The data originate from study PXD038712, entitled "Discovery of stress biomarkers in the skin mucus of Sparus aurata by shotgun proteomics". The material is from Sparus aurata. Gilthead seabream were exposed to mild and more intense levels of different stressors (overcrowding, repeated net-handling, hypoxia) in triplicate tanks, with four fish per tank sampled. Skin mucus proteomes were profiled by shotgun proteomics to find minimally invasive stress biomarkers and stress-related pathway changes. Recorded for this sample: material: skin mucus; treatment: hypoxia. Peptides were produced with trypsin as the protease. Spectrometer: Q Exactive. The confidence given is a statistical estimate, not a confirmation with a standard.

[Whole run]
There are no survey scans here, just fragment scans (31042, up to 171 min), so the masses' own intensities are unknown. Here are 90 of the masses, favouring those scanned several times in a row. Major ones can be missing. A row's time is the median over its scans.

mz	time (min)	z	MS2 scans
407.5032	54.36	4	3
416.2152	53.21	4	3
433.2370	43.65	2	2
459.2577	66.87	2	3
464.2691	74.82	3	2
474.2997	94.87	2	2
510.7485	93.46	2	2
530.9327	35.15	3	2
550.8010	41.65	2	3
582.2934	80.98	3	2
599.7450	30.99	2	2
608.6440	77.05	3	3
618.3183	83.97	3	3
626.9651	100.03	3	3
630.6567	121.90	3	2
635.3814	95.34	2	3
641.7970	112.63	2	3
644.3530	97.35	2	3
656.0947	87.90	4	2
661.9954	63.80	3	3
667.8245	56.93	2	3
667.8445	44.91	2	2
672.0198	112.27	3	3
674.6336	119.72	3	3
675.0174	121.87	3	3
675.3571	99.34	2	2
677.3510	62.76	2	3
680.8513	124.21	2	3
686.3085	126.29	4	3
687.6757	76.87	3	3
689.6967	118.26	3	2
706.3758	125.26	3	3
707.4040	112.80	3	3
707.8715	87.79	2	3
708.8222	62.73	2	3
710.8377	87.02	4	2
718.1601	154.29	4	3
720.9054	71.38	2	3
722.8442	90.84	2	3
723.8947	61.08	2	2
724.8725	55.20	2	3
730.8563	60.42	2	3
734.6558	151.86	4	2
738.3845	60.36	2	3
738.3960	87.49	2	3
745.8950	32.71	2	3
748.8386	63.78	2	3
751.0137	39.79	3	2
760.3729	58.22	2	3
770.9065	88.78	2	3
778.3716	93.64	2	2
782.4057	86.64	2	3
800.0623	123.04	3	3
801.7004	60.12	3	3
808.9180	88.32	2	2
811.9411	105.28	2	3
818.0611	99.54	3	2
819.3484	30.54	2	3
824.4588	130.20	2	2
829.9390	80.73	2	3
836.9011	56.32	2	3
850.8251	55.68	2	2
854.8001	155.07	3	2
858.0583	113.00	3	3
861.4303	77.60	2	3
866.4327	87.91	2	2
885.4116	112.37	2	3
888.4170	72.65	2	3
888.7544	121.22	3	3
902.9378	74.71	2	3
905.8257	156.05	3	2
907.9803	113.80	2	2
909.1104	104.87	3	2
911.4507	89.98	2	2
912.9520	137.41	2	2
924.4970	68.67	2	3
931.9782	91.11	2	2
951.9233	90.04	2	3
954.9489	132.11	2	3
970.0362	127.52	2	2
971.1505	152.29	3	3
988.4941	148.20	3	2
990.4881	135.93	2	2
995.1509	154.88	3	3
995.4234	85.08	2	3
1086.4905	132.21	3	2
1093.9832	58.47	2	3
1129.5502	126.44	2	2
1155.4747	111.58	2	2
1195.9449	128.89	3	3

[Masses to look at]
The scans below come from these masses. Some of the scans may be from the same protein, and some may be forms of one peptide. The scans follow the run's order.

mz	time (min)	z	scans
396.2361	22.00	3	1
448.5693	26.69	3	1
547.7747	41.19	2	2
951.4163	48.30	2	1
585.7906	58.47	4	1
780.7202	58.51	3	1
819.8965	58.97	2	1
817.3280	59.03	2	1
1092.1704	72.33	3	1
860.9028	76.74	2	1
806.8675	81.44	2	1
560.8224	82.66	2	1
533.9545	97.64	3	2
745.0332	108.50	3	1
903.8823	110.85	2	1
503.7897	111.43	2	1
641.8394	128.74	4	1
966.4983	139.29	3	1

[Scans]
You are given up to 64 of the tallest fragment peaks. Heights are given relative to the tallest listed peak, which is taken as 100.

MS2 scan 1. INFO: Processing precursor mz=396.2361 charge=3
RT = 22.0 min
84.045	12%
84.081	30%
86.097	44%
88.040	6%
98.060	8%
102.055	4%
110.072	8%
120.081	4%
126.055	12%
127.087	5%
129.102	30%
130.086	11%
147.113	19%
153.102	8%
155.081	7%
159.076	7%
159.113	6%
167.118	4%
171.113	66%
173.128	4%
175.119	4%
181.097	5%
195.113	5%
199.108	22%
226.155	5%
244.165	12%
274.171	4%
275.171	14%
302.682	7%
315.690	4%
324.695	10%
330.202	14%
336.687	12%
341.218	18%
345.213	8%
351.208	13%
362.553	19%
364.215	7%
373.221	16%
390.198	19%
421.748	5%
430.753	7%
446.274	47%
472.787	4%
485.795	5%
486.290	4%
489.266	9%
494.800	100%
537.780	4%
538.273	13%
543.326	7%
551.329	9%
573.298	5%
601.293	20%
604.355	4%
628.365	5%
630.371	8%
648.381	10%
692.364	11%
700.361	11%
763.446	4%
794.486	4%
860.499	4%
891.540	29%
Candidate: TPPPVRPTPPK, 99%
Peaks accounted for: y1 = 147.113, y2 = 244.165, y3 = 341.218, y3++ = 171.113, y7 = 794.486, y8 = 891.540, y8++ = 446.274, y9++ = 494.800, y9+++ = 330.202, y10++ = 543.326, y10+++ = 362.553, b2 = 199.108, b6 = 648.381, b6++ = 324.695, b7++ = 373.221, y1-H2O = 129.102, y1-NH3 = 130.086, y2-H2O = 226.155, y9-H2O++ = 485.795, y9-NH3++ = 486.290, b2-H2O = 181.097, b6-H2O = 630.371, b6-H2O++ = 315.690, b7-H2O++ = 364.215, internal PP-CO = 167.118, internal PP = 195.113, internal PVRPT = 551.329, imm K-NH3 = 84.081

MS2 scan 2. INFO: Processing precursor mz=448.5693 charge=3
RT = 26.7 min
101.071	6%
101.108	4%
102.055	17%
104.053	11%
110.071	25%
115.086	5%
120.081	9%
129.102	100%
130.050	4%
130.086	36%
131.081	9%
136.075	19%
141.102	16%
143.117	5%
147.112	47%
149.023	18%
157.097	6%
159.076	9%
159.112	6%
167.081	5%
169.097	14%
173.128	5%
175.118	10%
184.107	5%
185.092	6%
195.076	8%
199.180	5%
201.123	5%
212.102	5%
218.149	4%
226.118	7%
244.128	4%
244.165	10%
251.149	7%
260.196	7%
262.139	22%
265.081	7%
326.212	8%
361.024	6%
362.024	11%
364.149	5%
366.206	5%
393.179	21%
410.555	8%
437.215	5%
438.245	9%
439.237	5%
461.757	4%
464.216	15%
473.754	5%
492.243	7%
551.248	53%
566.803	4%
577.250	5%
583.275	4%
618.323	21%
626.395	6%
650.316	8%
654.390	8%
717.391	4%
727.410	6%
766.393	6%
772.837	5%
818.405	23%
Candidate: NPSVKPAVSAMDK, 99%
Peaks accounted for: y1 = 147.112, y2 = 262.139, y3 = 393.179, y4 = 464.216, y5 = 551.248, y6 = 650.316, y8 = 818.405, y9++ = 473.754, y11++ = 566.803, y12+++ = 410.555, b2 = 212.102, y1-H2O = 129.102, y1-NH3 = 130.086, y2-H2O = 244.128, b2-NH3 = 195.076, a2 = 184.107, imm K = 101.108, imm M = 104.053

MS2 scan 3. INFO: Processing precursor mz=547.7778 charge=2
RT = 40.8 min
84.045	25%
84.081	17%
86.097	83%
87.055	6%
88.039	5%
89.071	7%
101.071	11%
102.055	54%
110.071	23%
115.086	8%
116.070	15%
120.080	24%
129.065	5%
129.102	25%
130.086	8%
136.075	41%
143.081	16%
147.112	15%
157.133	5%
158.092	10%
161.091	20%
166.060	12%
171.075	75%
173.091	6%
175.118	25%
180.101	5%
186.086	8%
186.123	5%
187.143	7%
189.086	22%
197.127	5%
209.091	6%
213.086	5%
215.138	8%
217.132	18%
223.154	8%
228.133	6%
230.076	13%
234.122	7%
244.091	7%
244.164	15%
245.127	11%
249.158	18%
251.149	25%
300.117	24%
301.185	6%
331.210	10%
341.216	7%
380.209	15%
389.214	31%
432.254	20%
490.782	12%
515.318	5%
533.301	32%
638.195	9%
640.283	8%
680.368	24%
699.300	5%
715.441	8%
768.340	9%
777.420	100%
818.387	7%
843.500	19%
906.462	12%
Candidate: STEPFTTGVR, 99%
Peaks accounted for: y1 = 175.118, y3 = 331.210, y4 = 432.254, y5 = 533.301, y6 = 680.368, y7 = 777.420, y7++ = 389.214, y8 = 906.462, b2 = 189.086, y1-NH3 = 158.092, y7-H2O++ = 380.209, b2-H2O = 171.075, b3-H2O = 300.117, a2 = 161.091, internal PF-CO = 217.132, internal PF = 245.127, imm E-H2O = 84.045, imm E = 102.055, imm F = 120.080

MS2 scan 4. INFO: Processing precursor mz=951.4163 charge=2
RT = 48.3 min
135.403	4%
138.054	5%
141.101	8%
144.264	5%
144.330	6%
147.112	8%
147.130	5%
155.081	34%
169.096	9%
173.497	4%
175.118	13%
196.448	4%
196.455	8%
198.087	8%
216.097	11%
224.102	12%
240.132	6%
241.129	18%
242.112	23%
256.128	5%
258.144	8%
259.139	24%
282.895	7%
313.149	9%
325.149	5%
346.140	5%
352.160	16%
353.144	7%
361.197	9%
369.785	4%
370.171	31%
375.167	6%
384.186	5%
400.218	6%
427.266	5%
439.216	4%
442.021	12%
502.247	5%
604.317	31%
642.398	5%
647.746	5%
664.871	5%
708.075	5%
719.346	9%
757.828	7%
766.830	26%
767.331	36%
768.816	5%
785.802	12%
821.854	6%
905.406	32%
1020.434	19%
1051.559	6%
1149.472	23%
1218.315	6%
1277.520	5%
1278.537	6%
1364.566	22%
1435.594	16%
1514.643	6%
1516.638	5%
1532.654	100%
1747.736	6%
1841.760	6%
Candidate: GPSQPASQEDGEDSGVWR, 99%
Peaks accounted for: y1 = 175.118, y2 = 361.197, y5 = 604.317, y6 = 719.346, y8 = 905.406, y9 = 1020.434, y10 = 1149.472, y11 = 1277.520, y12 = 1364.566, y13 = 1435.594, y14 = 1532.654, y14++ = 766.830, y16 = 1747.736, b2 = 155.081, b3 = 242.112, b4 = 370.171, y14-H2O = 1514.643, y14-H2O++ = 757.828, y15-H2O++ = 821.854, b3-H2O = 224.102, b4-H2O = 352.160, b4-NH3 = 353.144, internal PA-CO = 141.101, internal PA = 169.096, internal SQ-H2O = 198.087, internal SQ = 216.097, internal PAS = 256.128, internal PSQ = 313.149, internal SQPA = 384.186, y14++ M+1 = 767.331

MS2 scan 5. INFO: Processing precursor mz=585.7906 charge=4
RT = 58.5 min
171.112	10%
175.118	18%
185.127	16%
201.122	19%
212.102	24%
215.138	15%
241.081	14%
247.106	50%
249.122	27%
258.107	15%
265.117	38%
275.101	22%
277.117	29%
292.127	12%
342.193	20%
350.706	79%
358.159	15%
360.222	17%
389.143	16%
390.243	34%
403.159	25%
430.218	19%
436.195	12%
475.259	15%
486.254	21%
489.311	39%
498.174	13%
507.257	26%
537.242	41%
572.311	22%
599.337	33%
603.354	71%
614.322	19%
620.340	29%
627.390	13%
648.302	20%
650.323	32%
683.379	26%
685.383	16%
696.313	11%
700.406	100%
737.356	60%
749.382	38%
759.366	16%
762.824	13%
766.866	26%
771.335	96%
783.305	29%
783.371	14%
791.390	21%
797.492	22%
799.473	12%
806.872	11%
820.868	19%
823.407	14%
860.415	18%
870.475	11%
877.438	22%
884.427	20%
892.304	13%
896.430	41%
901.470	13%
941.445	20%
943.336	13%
Candidate: KLEDIC[Carbamidomethyl]PSTHNMDVPNVSRK, 90%
Peaks accounted for: y3 = 390.243, y4 = 489.311, y5 = 603.354, y6 = 700.406, y6++ = 350.706, y7 = 799.473, y14++ = 791.390, b4 = 486.254, b5 = 599.337, b6 = 759.366, b11++ = 648.302, b13++ = 771.335, b14++ = 820.868, y6-NH3 = 683.379, y6-NH3++ = 342.193, b13-NH3++ = 762.824, internal LED = 358.159, internal HNMD = 498.174, internal PSTHN = 537.242
Probable second peptide in the scan: EYQELM[Oxidation]NVK (2+), giving y3 = 360.222, y4 = 507.257, y5 = 620.340, y6 = 749.382, y7 = 877.438

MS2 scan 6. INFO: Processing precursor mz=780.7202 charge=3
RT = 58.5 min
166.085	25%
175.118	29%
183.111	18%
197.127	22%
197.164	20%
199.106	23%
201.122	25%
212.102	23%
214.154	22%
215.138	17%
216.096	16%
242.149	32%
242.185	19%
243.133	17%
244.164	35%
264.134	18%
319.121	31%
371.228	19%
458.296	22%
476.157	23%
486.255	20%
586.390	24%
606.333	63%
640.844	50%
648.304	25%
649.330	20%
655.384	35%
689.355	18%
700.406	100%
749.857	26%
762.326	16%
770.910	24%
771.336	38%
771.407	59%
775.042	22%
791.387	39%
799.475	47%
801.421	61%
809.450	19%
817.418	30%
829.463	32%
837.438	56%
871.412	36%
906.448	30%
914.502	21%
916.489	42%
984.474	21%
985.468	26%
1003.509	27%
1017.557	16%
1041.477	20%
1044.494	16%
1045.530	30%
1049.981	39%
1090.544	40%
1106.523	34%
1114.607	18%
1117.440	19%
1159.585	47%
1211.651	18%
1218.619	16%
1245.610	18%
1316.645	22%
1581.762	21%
Same neutral mass as scan 5, in a different charge state and at about the same time. Recurring here: scan 5's b4, b11++, b13++, y6, y7 and y14++.
Candidate: KLEDIC[Carbamidomethyl]PSTHNMDVPNVSRK, 99%
Peaks accounted for: y6 = 700.406, y7 = 799.475, y8 = 914.502, y9 = 1045.530, y10 = 1159.585, y14 = 1581.762, y14++ = 791.387, y15++ = 871.412, y17++ = 985.468, y18++ = 1049.981, y19++ = 1106.523, b2 = 242.185, b3 = 371.228, b4 = 486.255, b9 = 1044.494, b11++ = 648.304, b13++ = 771.336, y18-NH3++ = 1041.477, b13-H2O++ = 762.326, precursor-NH3+++ = 775.042

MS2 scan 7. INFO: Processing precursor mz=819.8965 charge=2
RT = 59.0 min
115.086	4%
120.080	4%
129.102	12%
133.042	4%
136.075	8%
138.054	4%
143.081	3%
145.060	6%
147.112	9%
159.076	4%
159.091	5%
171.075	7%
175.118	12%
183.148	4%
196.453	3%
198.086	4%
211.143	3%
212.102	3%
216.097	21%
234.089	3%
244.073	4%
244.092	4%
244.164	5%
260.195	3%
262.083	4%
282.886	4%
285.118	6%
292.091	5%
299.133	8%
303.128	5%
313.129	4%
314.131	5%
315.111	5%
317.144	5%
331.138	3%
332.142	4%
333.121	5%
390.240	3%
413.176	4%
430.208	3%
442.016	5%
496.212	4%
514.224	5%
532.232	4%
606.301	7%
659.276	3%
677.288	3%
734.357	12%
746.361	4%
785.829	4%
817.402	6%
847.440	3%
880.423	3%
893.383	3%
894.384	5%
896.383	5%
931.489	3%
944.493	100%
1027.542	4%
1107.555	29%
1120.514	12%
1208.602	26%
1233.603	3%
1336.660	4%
Candidate: SGASQTYPIQC[Carbamidomethyl]SALR, 99%
Peaks accounted for: y1 = 175.118, y5 = 606.301, y6 = 734.357, y7 = 847.440, y8 = 944.493, y9 = 1107.555, y10 = 1208.602, y11 = 1336.660, b2 = 145.060, b3 = 216.097, b4 = 303.128, b6 = 532.232, b3-H2O = 198.086, b4-H2O = 285.118, b5-H2O = 413.176, b6-H2O = 514.224, b7-H2O = 677.288, internal AS = 159.076, internal PI-CO = 183.148, internal PI = 211.143, internal SQT-H2O = 299.133, internal SQT = 317.144, imm C(cam) = 133.042, imm Y = 136.075

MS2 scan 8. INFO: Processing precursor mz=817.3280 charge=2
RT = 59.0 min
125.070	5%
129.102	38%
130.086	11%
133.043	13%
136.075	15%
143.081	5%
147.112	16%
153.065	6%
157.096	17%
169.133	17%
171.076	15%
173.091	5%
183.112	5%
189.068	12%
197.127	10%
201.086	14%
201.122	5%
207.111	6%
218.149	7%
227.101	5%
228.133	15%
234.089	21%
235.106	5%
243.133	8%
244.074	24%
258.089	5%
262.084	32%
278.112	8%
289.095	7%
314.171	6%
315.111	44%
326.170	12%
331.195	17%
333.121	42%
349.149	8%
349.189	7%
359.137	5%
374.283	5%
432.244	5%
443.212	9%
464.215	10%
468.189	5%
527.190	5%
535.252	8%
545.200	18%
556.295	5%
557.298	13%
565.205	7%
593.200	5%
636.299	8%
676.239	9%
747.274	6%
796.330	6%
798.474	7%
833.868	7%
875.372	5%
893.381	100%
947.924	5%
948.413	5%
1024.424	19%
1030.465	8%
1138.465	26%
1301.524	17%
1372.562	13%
Candidate: C[Carbamidomethyl]TAYNMPC[Carbamidomethyl]TADMAK, 99%
Peaks accounted for: y1 = 147.112, y2 = 218.149, y3 = 349.189, y4 = 464.215, y5 = 535.252, y6 = 636.299, y7 = 796.330, y8 = 893.381, y9 = 1024.424, y10 = 1138.465, y11 = 1301.524, y12 = 1372.562, b2 = 262.084, b3 = 333.121, y1-H2O = 129.102, y1-NH3 = 130.086, y2-NH3 = 201.122, y8-H2O = 875.372, b2-H2O = 244.074, b3-H2O = 315.111, b5-NH3 = 593.200, a1 = 133.043, a2 = 234.089, internal TA = 173.091, internal AY-CO = 207.111, internal AY = 235.106, internal PC[Carbamidomethyl] = 258.089, internal YN = 278.112, internal AYN = 349.149, internal PC[Carbamidomethyl]T = 359.137, internal PC[Carbamidomethyl]TAD = 545.200, internal PC[Carbamidomethyl]TADM = 676.239, imm Y = 136.075

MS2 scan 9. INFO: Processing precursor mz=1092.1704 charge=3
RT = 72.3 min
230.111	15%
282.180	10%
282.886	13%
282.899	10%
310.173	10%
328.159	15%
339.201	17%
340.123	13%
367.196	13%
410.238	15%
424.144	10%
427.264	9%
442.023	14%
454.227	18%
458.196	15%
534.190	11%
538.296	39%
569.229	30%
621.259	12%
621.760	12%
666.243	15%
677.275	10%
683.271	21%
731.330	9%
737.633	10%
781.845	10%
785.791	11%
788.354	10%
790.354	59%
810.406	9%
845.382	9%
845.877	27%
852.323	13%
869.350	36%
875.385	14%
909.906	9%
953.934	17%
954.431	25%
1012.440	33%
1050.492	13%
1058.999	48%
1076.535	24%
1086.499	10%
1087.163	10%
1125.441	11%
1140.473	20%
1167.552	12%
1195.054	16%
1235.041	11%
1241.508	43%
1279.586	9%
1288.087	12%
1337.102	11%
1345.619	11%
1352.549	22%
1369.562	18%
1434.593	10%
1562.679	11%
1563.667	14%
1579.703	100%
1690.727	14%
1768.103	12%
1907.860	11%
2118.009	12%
Candidate: QTNNQNWGSQPIAQQPLQGGDHSGNYSGYK, 99%
Peaks accounted for: y2 = 310.173, y3 = 367.196, y4 = 454.227, y6 = 731.330, y7 = 788.354, y8 = 875.385, y9 = 1012.440, y12 = 1241.508, y12++ = 621.259, y13 = 1369.562, y15 = 1579.703, y15++ = 790.354, y18++ = 953.934, y20++ = 1058.999, y23++ = 1195.054, y24++ = 1288.087, b2 = 230.111, b4 = 458.196, y13-NH3 = 1352.549, y15-NH3 = 1562.679, y15-NH3++ = 781.845, y16-NH3 = 1690.727, y16-H2O++ = 845.382, y16-NH3++ = 845.877, y17-NH3++ = 909.906, y20-NH3++ = 1050.492, y24-NH3++ = 1279.586, b5-NH3 = 569.229, b6-NH3 = 683.271, b7-NH3 = 869.350, b10-H2O = 1140.473, internal PIA = 282.180, internal AQQ = 328.159, internal QPI = 339.201, internal DHS = 340.123, internal QPIA = 410.238, internal PIAQQ = 538.296, y12++ M+1 = 621.760, y18++ M+1 = 954.431

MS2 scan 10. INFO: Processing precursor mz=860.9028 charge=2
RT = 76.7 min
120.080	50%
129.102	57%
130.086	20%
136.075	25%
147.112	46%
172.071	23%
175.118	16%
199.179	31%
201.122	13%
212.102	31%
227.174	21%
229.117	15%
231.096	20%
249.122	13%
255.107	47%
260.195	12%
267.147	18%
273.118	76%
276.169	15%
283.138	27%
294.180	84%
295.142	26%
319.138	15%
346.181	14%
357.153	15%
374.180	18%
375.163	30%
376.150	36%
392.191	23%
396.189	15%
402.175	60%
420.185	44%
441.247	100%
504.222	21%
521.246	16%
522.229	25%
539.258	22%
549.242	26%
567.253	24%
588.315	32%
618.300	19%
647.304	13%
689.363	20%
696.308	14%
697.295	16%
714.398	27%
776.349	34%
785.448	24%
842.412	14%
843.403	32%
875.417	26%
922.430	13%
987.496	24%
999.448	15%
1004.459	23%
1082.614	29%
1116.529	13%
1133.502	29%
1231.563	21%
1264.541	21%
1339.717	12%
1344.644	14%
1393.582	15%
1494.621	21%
Candidate: LITEMEEVESNEAAR, 98%
Peaks accounted for: y1 = 175.118, y6 = 647.304, y7 = 776.349, y8 = 875.417, y9 = 1004.459, y10 = 1133.502, y10++ = 567.253, y11 = 1264.541, y12 = 1393.582, y12++ = 697.295, y13 = 1494.621, b2 = 227.174, a2 = 199.179

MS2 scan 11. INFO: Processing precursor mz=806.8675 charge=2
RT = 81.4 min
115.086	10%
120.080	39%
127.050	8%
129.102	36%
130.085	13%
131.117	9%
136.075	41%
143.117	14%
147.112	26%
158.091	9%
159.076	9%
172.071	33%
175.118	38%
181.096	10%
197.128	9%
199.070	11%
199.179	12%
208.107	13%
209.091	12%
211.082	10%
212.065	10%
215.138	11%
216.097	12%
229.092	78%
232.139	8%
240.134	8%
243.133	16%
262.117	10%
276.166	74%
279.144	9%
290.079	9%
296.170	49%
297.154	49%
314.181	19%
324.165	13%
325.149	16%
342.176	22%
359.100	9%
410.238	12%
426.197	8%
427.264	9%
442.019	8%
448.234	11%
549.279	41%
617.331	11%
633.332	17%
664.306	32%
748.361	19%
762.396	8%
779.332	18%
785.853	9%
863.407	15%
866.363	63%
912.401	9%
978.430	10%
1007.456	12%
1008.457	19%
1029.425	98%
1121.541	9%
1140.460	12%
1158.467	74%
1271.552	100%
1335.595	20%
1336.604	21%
Candidate: GNGILEYSDDTAMAR, 99%
Peaks accounted for: y1 = 175.118, y4 = 448.234, y5 = 549.279, y6 = 664.306, y7 = 779.332, y8 = 866.363, y9 = 1029.425, y10 = 1158.467, y11 = 1271.552, b2 = 172.071, b3 = 229.092, b4 = 342.176, y1-NH3 = 158.091, y10-H2O = 1140.460, b3-H2O = 211.082, b3-NH3 = 212.065, b4-H2O = 324.165, b4-NH3 = 325.149, a4 = 314.181, internal LE-CO = 215.138, internal LE = 243.133, imm Y = 136.075

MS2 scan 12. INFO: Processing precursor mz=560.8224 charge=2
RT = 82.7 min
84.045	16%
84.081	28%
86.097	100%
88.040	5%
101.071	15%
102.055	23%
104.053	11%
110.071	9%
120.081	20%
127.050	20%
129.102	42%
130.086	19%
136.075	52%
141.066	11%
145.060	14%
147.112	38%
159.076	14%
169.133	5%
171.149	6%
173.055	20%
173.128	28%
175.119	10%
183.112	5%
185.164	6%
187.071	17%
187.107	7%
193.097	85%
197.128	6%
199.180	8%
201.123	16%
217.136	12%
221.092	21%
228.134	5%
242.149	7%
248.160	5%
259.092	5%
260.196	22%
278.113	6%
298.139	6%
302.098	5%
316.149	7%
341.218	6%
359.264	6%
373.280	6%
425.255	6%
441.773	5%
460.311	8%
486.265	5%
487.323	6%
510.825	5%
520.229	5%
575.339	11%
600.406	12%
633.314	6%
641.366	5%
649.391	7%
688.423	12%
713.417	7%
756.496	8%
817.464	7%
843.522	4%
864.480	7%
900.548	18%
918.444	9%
Candidate: GYGSGVIQVLK, 99%
Peaks accounted for: y1 = 147.112, y2 = 260.196, y3 = 359.264, y4 = 487.323, y5 = 600.406, y7 = 756.496, y8 = 843.522, y9 = 900.548, b2 = 221.092, b3 = 278.113, y1-H2O = 129.102, y1-NH3 = 130.086, y9-H2O++ = 441.773, a2 = 193.097, internal GS-H2O = 127.050, internal GS = 145.060, internal QV = 228.134, internal IQ = 242.149, internal VIQ = 341.218, imm Q-NH3 = 84.045, imm K-NH3 = 84.081, imm L/I = 86.097, imm Q = 101.071, imm Y = 136.075

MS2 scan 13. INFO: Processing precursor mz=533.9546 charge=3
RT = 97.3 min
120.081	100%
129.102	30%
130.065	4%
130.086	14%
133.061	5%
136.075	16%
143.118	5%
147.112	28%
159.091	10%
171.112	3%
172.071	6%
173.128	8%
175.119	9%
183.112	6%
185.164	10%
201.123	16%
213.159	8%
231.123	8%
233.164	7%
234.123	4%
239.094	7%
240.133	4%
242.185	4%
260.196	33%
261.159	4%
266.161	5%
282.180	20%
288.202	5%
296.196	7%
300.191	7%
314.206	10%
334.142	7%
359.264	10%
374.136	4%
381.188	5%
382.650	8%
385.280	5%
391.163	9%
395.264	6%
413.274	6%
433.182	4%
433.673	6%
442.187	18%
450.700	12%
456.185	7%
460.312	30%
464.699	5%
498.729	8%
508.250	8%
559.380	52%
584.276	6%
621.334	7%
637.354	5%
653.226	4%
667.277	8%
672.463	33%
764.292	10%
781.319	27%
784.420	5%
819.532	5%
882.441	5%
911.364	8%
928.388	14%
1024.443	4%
Candidate: KHDNGDNFLVTVLK, 99%
Peaks accounted for: y1 = 147.112, y2 = 260.196, y3 = 359.264, y4 = 460.312, y5 = 559.380, y6 = 672.463, y7 = 819.532, b2 = 266.161, b3 = 381.188, b6 = 667.277, b6++ = 334.142, b7 = 781.319, b7++ = 391.163, b8 = 928.388, b8++ = 464.699, y1-H2O = 129.102, y1-NH3 = 130.086, y2-H2O = 242.185, b7-NH3 = 764.292, b7-NH3++ = 382.650, b8-NH3 = 911.364, b8-NH3++ = 456.185, b9-NH3 = 1024.443, internal NG = 172.071, internal VT-CO = 173.128, internal VT-H2O = 183.112, internal LV-CO = 185.164, internal VT = 201.123, internal LV = 213.159, internal FL-CO = 233.164, internal FL = 261.159, internal VTV-H2O = 282.180, internal LVT-H2O = 296.196, internal VTV = 300.191, internal LVT = 314.206, internal LVTV = 413.274, imm F = 120.081

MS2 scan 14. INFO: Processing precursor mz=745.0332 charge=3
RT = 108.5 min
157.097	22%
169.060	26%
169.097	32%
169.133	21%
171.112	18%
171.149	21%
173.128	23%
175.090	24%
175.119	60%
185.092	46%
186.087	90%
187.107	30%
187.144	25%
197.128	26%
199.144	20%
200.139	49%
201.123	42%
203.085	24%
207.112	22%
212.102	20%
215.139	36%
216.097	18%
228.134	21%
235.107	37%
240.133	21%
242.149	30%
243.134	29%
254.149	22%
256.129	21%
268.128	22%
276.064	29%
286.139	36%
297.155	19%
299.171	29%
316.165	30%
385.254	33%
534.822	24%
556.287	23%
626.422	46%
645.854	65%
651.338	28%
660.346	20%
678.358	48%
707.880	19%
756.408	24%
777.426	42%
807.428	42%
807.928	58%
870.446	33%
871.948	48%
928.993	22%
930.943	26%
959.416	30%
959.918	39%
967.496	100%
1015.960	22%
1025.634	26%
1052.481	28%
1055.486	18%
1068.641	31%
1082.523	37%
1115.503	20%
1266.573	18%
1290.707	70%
Candidate: VHGPSTVVC[Carbamidomethyl]DVDPNSLYAFR, 90%
Peaks accounted for: y1 = 175.119, y4 = 556.287, y6 = 756.408, y7 = 870.446, y8 = 967.496, y9 = 1082.523, b7 = 678.358, b8 = 777.426, b10 = 1052.481, b12 = 1266.573, b7-H2O = 660.346, internal PST-H2O = 268.128, internal PST = 286.139

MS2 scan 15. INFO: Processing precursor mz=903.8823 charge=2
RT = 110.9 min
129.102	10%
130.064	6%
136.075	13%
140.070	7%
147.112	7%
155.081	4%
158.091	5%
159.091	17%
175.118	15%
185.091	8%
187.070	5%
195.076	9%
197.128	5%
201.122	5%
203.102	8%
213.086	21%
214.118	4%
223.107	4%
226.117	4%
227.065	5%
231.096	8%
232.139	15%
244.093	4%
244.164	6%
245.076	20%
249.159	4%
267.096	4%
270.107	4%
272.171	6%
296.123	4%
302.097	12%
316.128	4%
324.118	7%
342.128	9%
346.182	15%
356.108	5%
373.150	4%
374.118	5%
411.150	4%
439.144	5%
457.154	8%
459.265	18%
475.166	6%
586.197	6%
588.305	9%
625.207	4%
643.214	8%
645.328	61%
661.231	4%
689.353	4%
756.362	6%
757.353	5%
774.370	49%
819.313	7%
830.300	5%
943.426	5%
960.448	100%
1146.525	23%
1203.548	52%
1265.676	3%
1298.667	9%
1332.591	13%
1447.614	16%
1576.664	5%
Candidate: ETEDEGWWEGELNGR, 99%
Peaks accounted for: y1 = 175.118, y2 = 232.139, y3 = 346.182, y4 = 459.265, y5 = 588.305, y6 = 645.328, y7 = 774.370, y8 = 960.448, y9 = 1146.525, y10 = 1203.548, y11 = 1332.591, y12 = 1447.614, y13 = 1576.664, b2 = 231.096, b4 = 475.166, b6 = 661.231, y1-NH3 = 158.091, y7-H2O = 756.362, y8-NH3 = 943.426, b2-H2O = 213.086, b3-H2O = 342.128, b4-H2O = 457.154, b5-H2O = 586.197, b6-H2O = 643.214, a2 = 203.102, internal EG = 187.070, internal ED-H2O = 227.065, internal ED = 245.076, internal DEG = 302.097, internal WE = 316.128, internal EDE-H2O = 356.108, internal EGW = 373.150, internal EDE = 374.118, imm W = 159.091

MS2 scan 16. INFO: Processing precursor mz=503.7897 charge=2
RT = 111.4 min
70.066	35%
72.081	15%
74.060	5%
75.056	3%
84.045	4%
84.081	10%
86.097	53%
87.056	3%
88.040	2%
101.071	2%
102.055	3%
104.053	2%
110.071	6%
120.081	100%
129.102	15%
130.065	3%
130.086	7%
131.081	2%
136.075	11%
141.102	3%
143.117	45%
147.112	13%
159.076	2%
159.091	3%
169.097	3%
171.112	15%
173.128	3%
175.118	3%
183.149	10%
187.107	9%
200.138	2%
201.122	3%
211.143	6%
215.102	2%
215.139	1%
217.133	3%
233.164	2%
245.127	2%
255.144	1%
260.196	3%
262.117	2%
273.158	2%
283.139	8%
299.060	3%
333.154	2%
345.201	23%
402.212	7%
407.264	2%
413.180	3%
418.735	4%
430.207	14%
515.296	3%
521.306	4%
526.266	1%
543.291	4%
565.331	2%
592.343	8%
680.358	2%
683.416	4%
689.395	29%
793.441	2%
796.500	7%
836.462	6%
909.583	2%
Candidate: GIFPANFIK, 99%
Peaks accounted for: y1 = 147.112, y2 = 260.196, y3 = 407.264, y4 = 521.306, y5 = 592.343, y6 = 689.395, y6++ = 345.201, y7 = 836.462, y7++ = 418.735, b2 = 171.112, y1-H2O = 129.102, y1-NH3 = 130.086, a2 = 143.117, internal PA-CO = 141.102, internal PA = 169.097, internal FP-CO = 217.133, internal FP = 245.127, internal NF = 262.117, internal PAN = 283.139, internal ANF = 333.154, internal FPAN = 430.207, internal PANFI = 543.291, imm P = 70.066, imm K-NH3 = 84.081, imm L/I = 86.097, imm N = 87.056, imm F = 120.081

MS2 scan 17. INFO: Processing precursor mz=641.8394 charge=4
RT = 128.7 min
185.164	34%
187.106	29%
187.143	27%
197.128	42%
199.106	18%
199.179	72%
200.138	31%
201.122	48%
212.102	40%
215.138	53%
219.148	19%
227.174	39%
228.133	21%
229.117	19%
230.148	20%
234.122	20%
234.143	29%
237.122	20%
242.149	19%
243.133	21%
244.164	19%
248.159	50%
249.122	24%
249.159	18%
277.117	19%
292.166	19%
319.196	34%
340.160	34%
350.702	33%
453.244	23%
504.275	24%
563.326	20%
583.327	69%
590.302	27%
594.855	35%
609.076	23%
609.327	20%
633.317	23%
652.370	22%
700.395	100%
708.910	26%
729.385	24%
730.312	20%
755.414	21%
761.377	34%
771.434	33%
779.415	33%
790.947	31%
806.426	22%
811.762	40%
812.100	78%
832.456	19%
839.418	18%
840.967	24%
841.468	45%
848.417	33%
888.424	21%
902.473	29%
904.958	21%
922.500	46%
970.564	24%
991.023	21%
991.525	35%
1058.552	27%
Candidate: MPNQLHYTYLDTFGRPVLVATK, 90%
Peaks accounted for: y2 = 248.159, y3 = 319.196, y11++ = 594.855, y12++ = 652.370, y13++ = 708.910, y15++ = 840.967, y16++ = 922.500, y17++ = 991.023, y20+++ = 779.415, y21+++ = 811.762, y21++++ = 609.076, y2-H2O = 230.148, y4-NH3++ = 201.122, y13-NH3++ = 700.395, y15-NH3++ = 832.456, internal PNQ = 340.160, internal PNQL = 453.244, internal PNQLH = 590.302, y21++++ M+1 = 609.327, y21+++ M+1 = 812.100, y15++ M+1 = 841.468, y17++ M+1 = 991.525

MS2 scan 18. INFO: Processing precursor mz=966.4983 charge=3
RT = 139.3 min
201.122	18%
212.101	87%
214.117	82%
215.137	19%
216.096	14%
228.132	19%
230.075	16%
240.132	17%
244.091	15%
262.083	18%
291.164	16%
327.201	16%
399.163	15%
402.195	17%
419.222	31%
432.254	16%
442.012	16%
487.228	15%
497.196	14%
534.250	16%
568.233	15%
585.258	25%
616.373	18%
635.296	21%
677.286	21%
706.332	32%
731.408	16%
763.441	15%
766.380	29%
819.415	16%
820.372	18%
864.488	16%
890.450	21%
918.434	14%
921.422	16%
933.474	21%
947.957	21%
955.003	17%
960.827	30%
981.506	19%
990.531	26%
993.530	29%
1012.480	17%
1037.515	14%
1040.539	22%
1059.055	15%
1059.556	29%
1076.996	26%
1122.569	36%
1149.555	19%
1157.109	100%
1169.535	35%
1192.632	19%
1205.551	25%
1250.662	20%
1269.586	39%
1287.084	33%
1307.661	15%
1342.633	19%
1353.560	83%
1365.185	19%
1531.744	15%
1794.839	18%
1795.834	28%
Candidate: VANDNAPVHALRPGFLSTFALATDQGSK, 90%
Peaks accounted for: y3 = 291.164, y4 = 419.222, y5 = 534.250, y6 = 635.296, y7 = 706.332, y8 = 819.415, y9 = 890.450, y10 = 1037.515, y18++ = 955.003, y19++ = 990.531, y20++ = 1059.055, y22++ = 1157.109, y23++ = 1192.632, y27+++ = 933.474, b6 = 585.258, b9 = 918.434, y4-NH3 = 402.195, b5-NH3 = 497.196, b6-NH3 = 568.233, precursor-NH3+++ = 960.827, y20++ M+1 = 1059.556

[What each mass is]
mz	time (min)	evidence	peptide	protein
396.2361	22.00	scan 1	TPPPVRPTPPK	sh3d21
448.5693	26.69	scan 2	NPSVKPAVSAMDK	sh3d21
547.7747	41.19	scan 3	STEPFTTGVR	sec24c
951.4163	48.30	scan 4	GPSQPASQEDGEDSGVWR	TRIM36
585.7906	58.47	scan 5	KLEDIC[Carbamidomethyl]PSTHNMDVPNVSRK	eif5a2
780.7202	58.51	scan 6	KLEDIC[Carbamidomethyl]PSTHNMDVPNVSRK	eif5a2
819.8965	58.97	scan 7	SGASQTYPIQC[Carbamidomethyl]SALR	eif5a2
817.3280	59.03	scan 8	C[Carbamidomethyl]TAYNMPC[Carbamidomethyl]TADMAK	sec24c
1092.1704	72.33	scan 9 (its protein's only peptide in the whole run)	QTNNQNWGSQPIAQQPLQGGDHSGNYSGYK	SYNCRIP (rests on one peptide)
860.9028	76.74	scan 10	LITEMEEVESNEAAR	ADPRS
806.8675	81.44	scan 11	GNGILEYSDDTAMAR	ADPRS
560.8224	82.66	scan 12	GYGSGVIQVLK	ADPRS
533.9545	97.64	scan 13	KHDNGDNFLVTVLK	eif5a2
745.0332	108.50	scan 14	VHGPSTVVC[Carbamidomethyl]DVDPNSLYAFR	TRIM36
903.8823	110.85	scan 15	ETEDEGWWEGELNGR	sh3d21
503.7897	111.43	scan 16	GIFPANFIK	sh3d21
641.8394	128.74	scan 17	MPNQLHYTYLDTFGRPVLVATK	RPN1
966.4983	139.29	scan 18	VANDNAPVHALRPGFLSTFALATDQGSK	LAMTOR3

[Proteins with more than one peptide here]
- Scans 1, 2, 15 and 16: 4 peptides of SH3 domain containing 21 (sh3d21, A0A671XET6). These scans cover residues 46-54, 207-221, 255-267 and 415-425 of its 494 residues.
- Scans 3 and 8: 2 peptides of SEC24 homolog C, COPII coat complex component (sec24c, A0A671WJJ9). These scans cover residues 504-513 and 539-552 of its 1278 residues.
- Scans 4 and 14: 2 peptides of Tripartite motif containing 36 (TRIM36, A0A671UKY0). These scans cover residues 604-621 and 626-645 of its 892 residues.
- Scans 5, 6, 7 and 13: 3 peptides of Eukaryotic translation initiation factor 5A (eif5a2, A0A671YTM4). These scans cover residues 13-27, 69-88 and 127-140 of its 154 residues.
- Scans 10, 11 and 12: 3 peptides of ADP-ribosylhydrolase ARH3 (ADPRS, A0A671XLQ6). These scans cover residues 61-75, 107-117 and 208-222 of its 390 residues.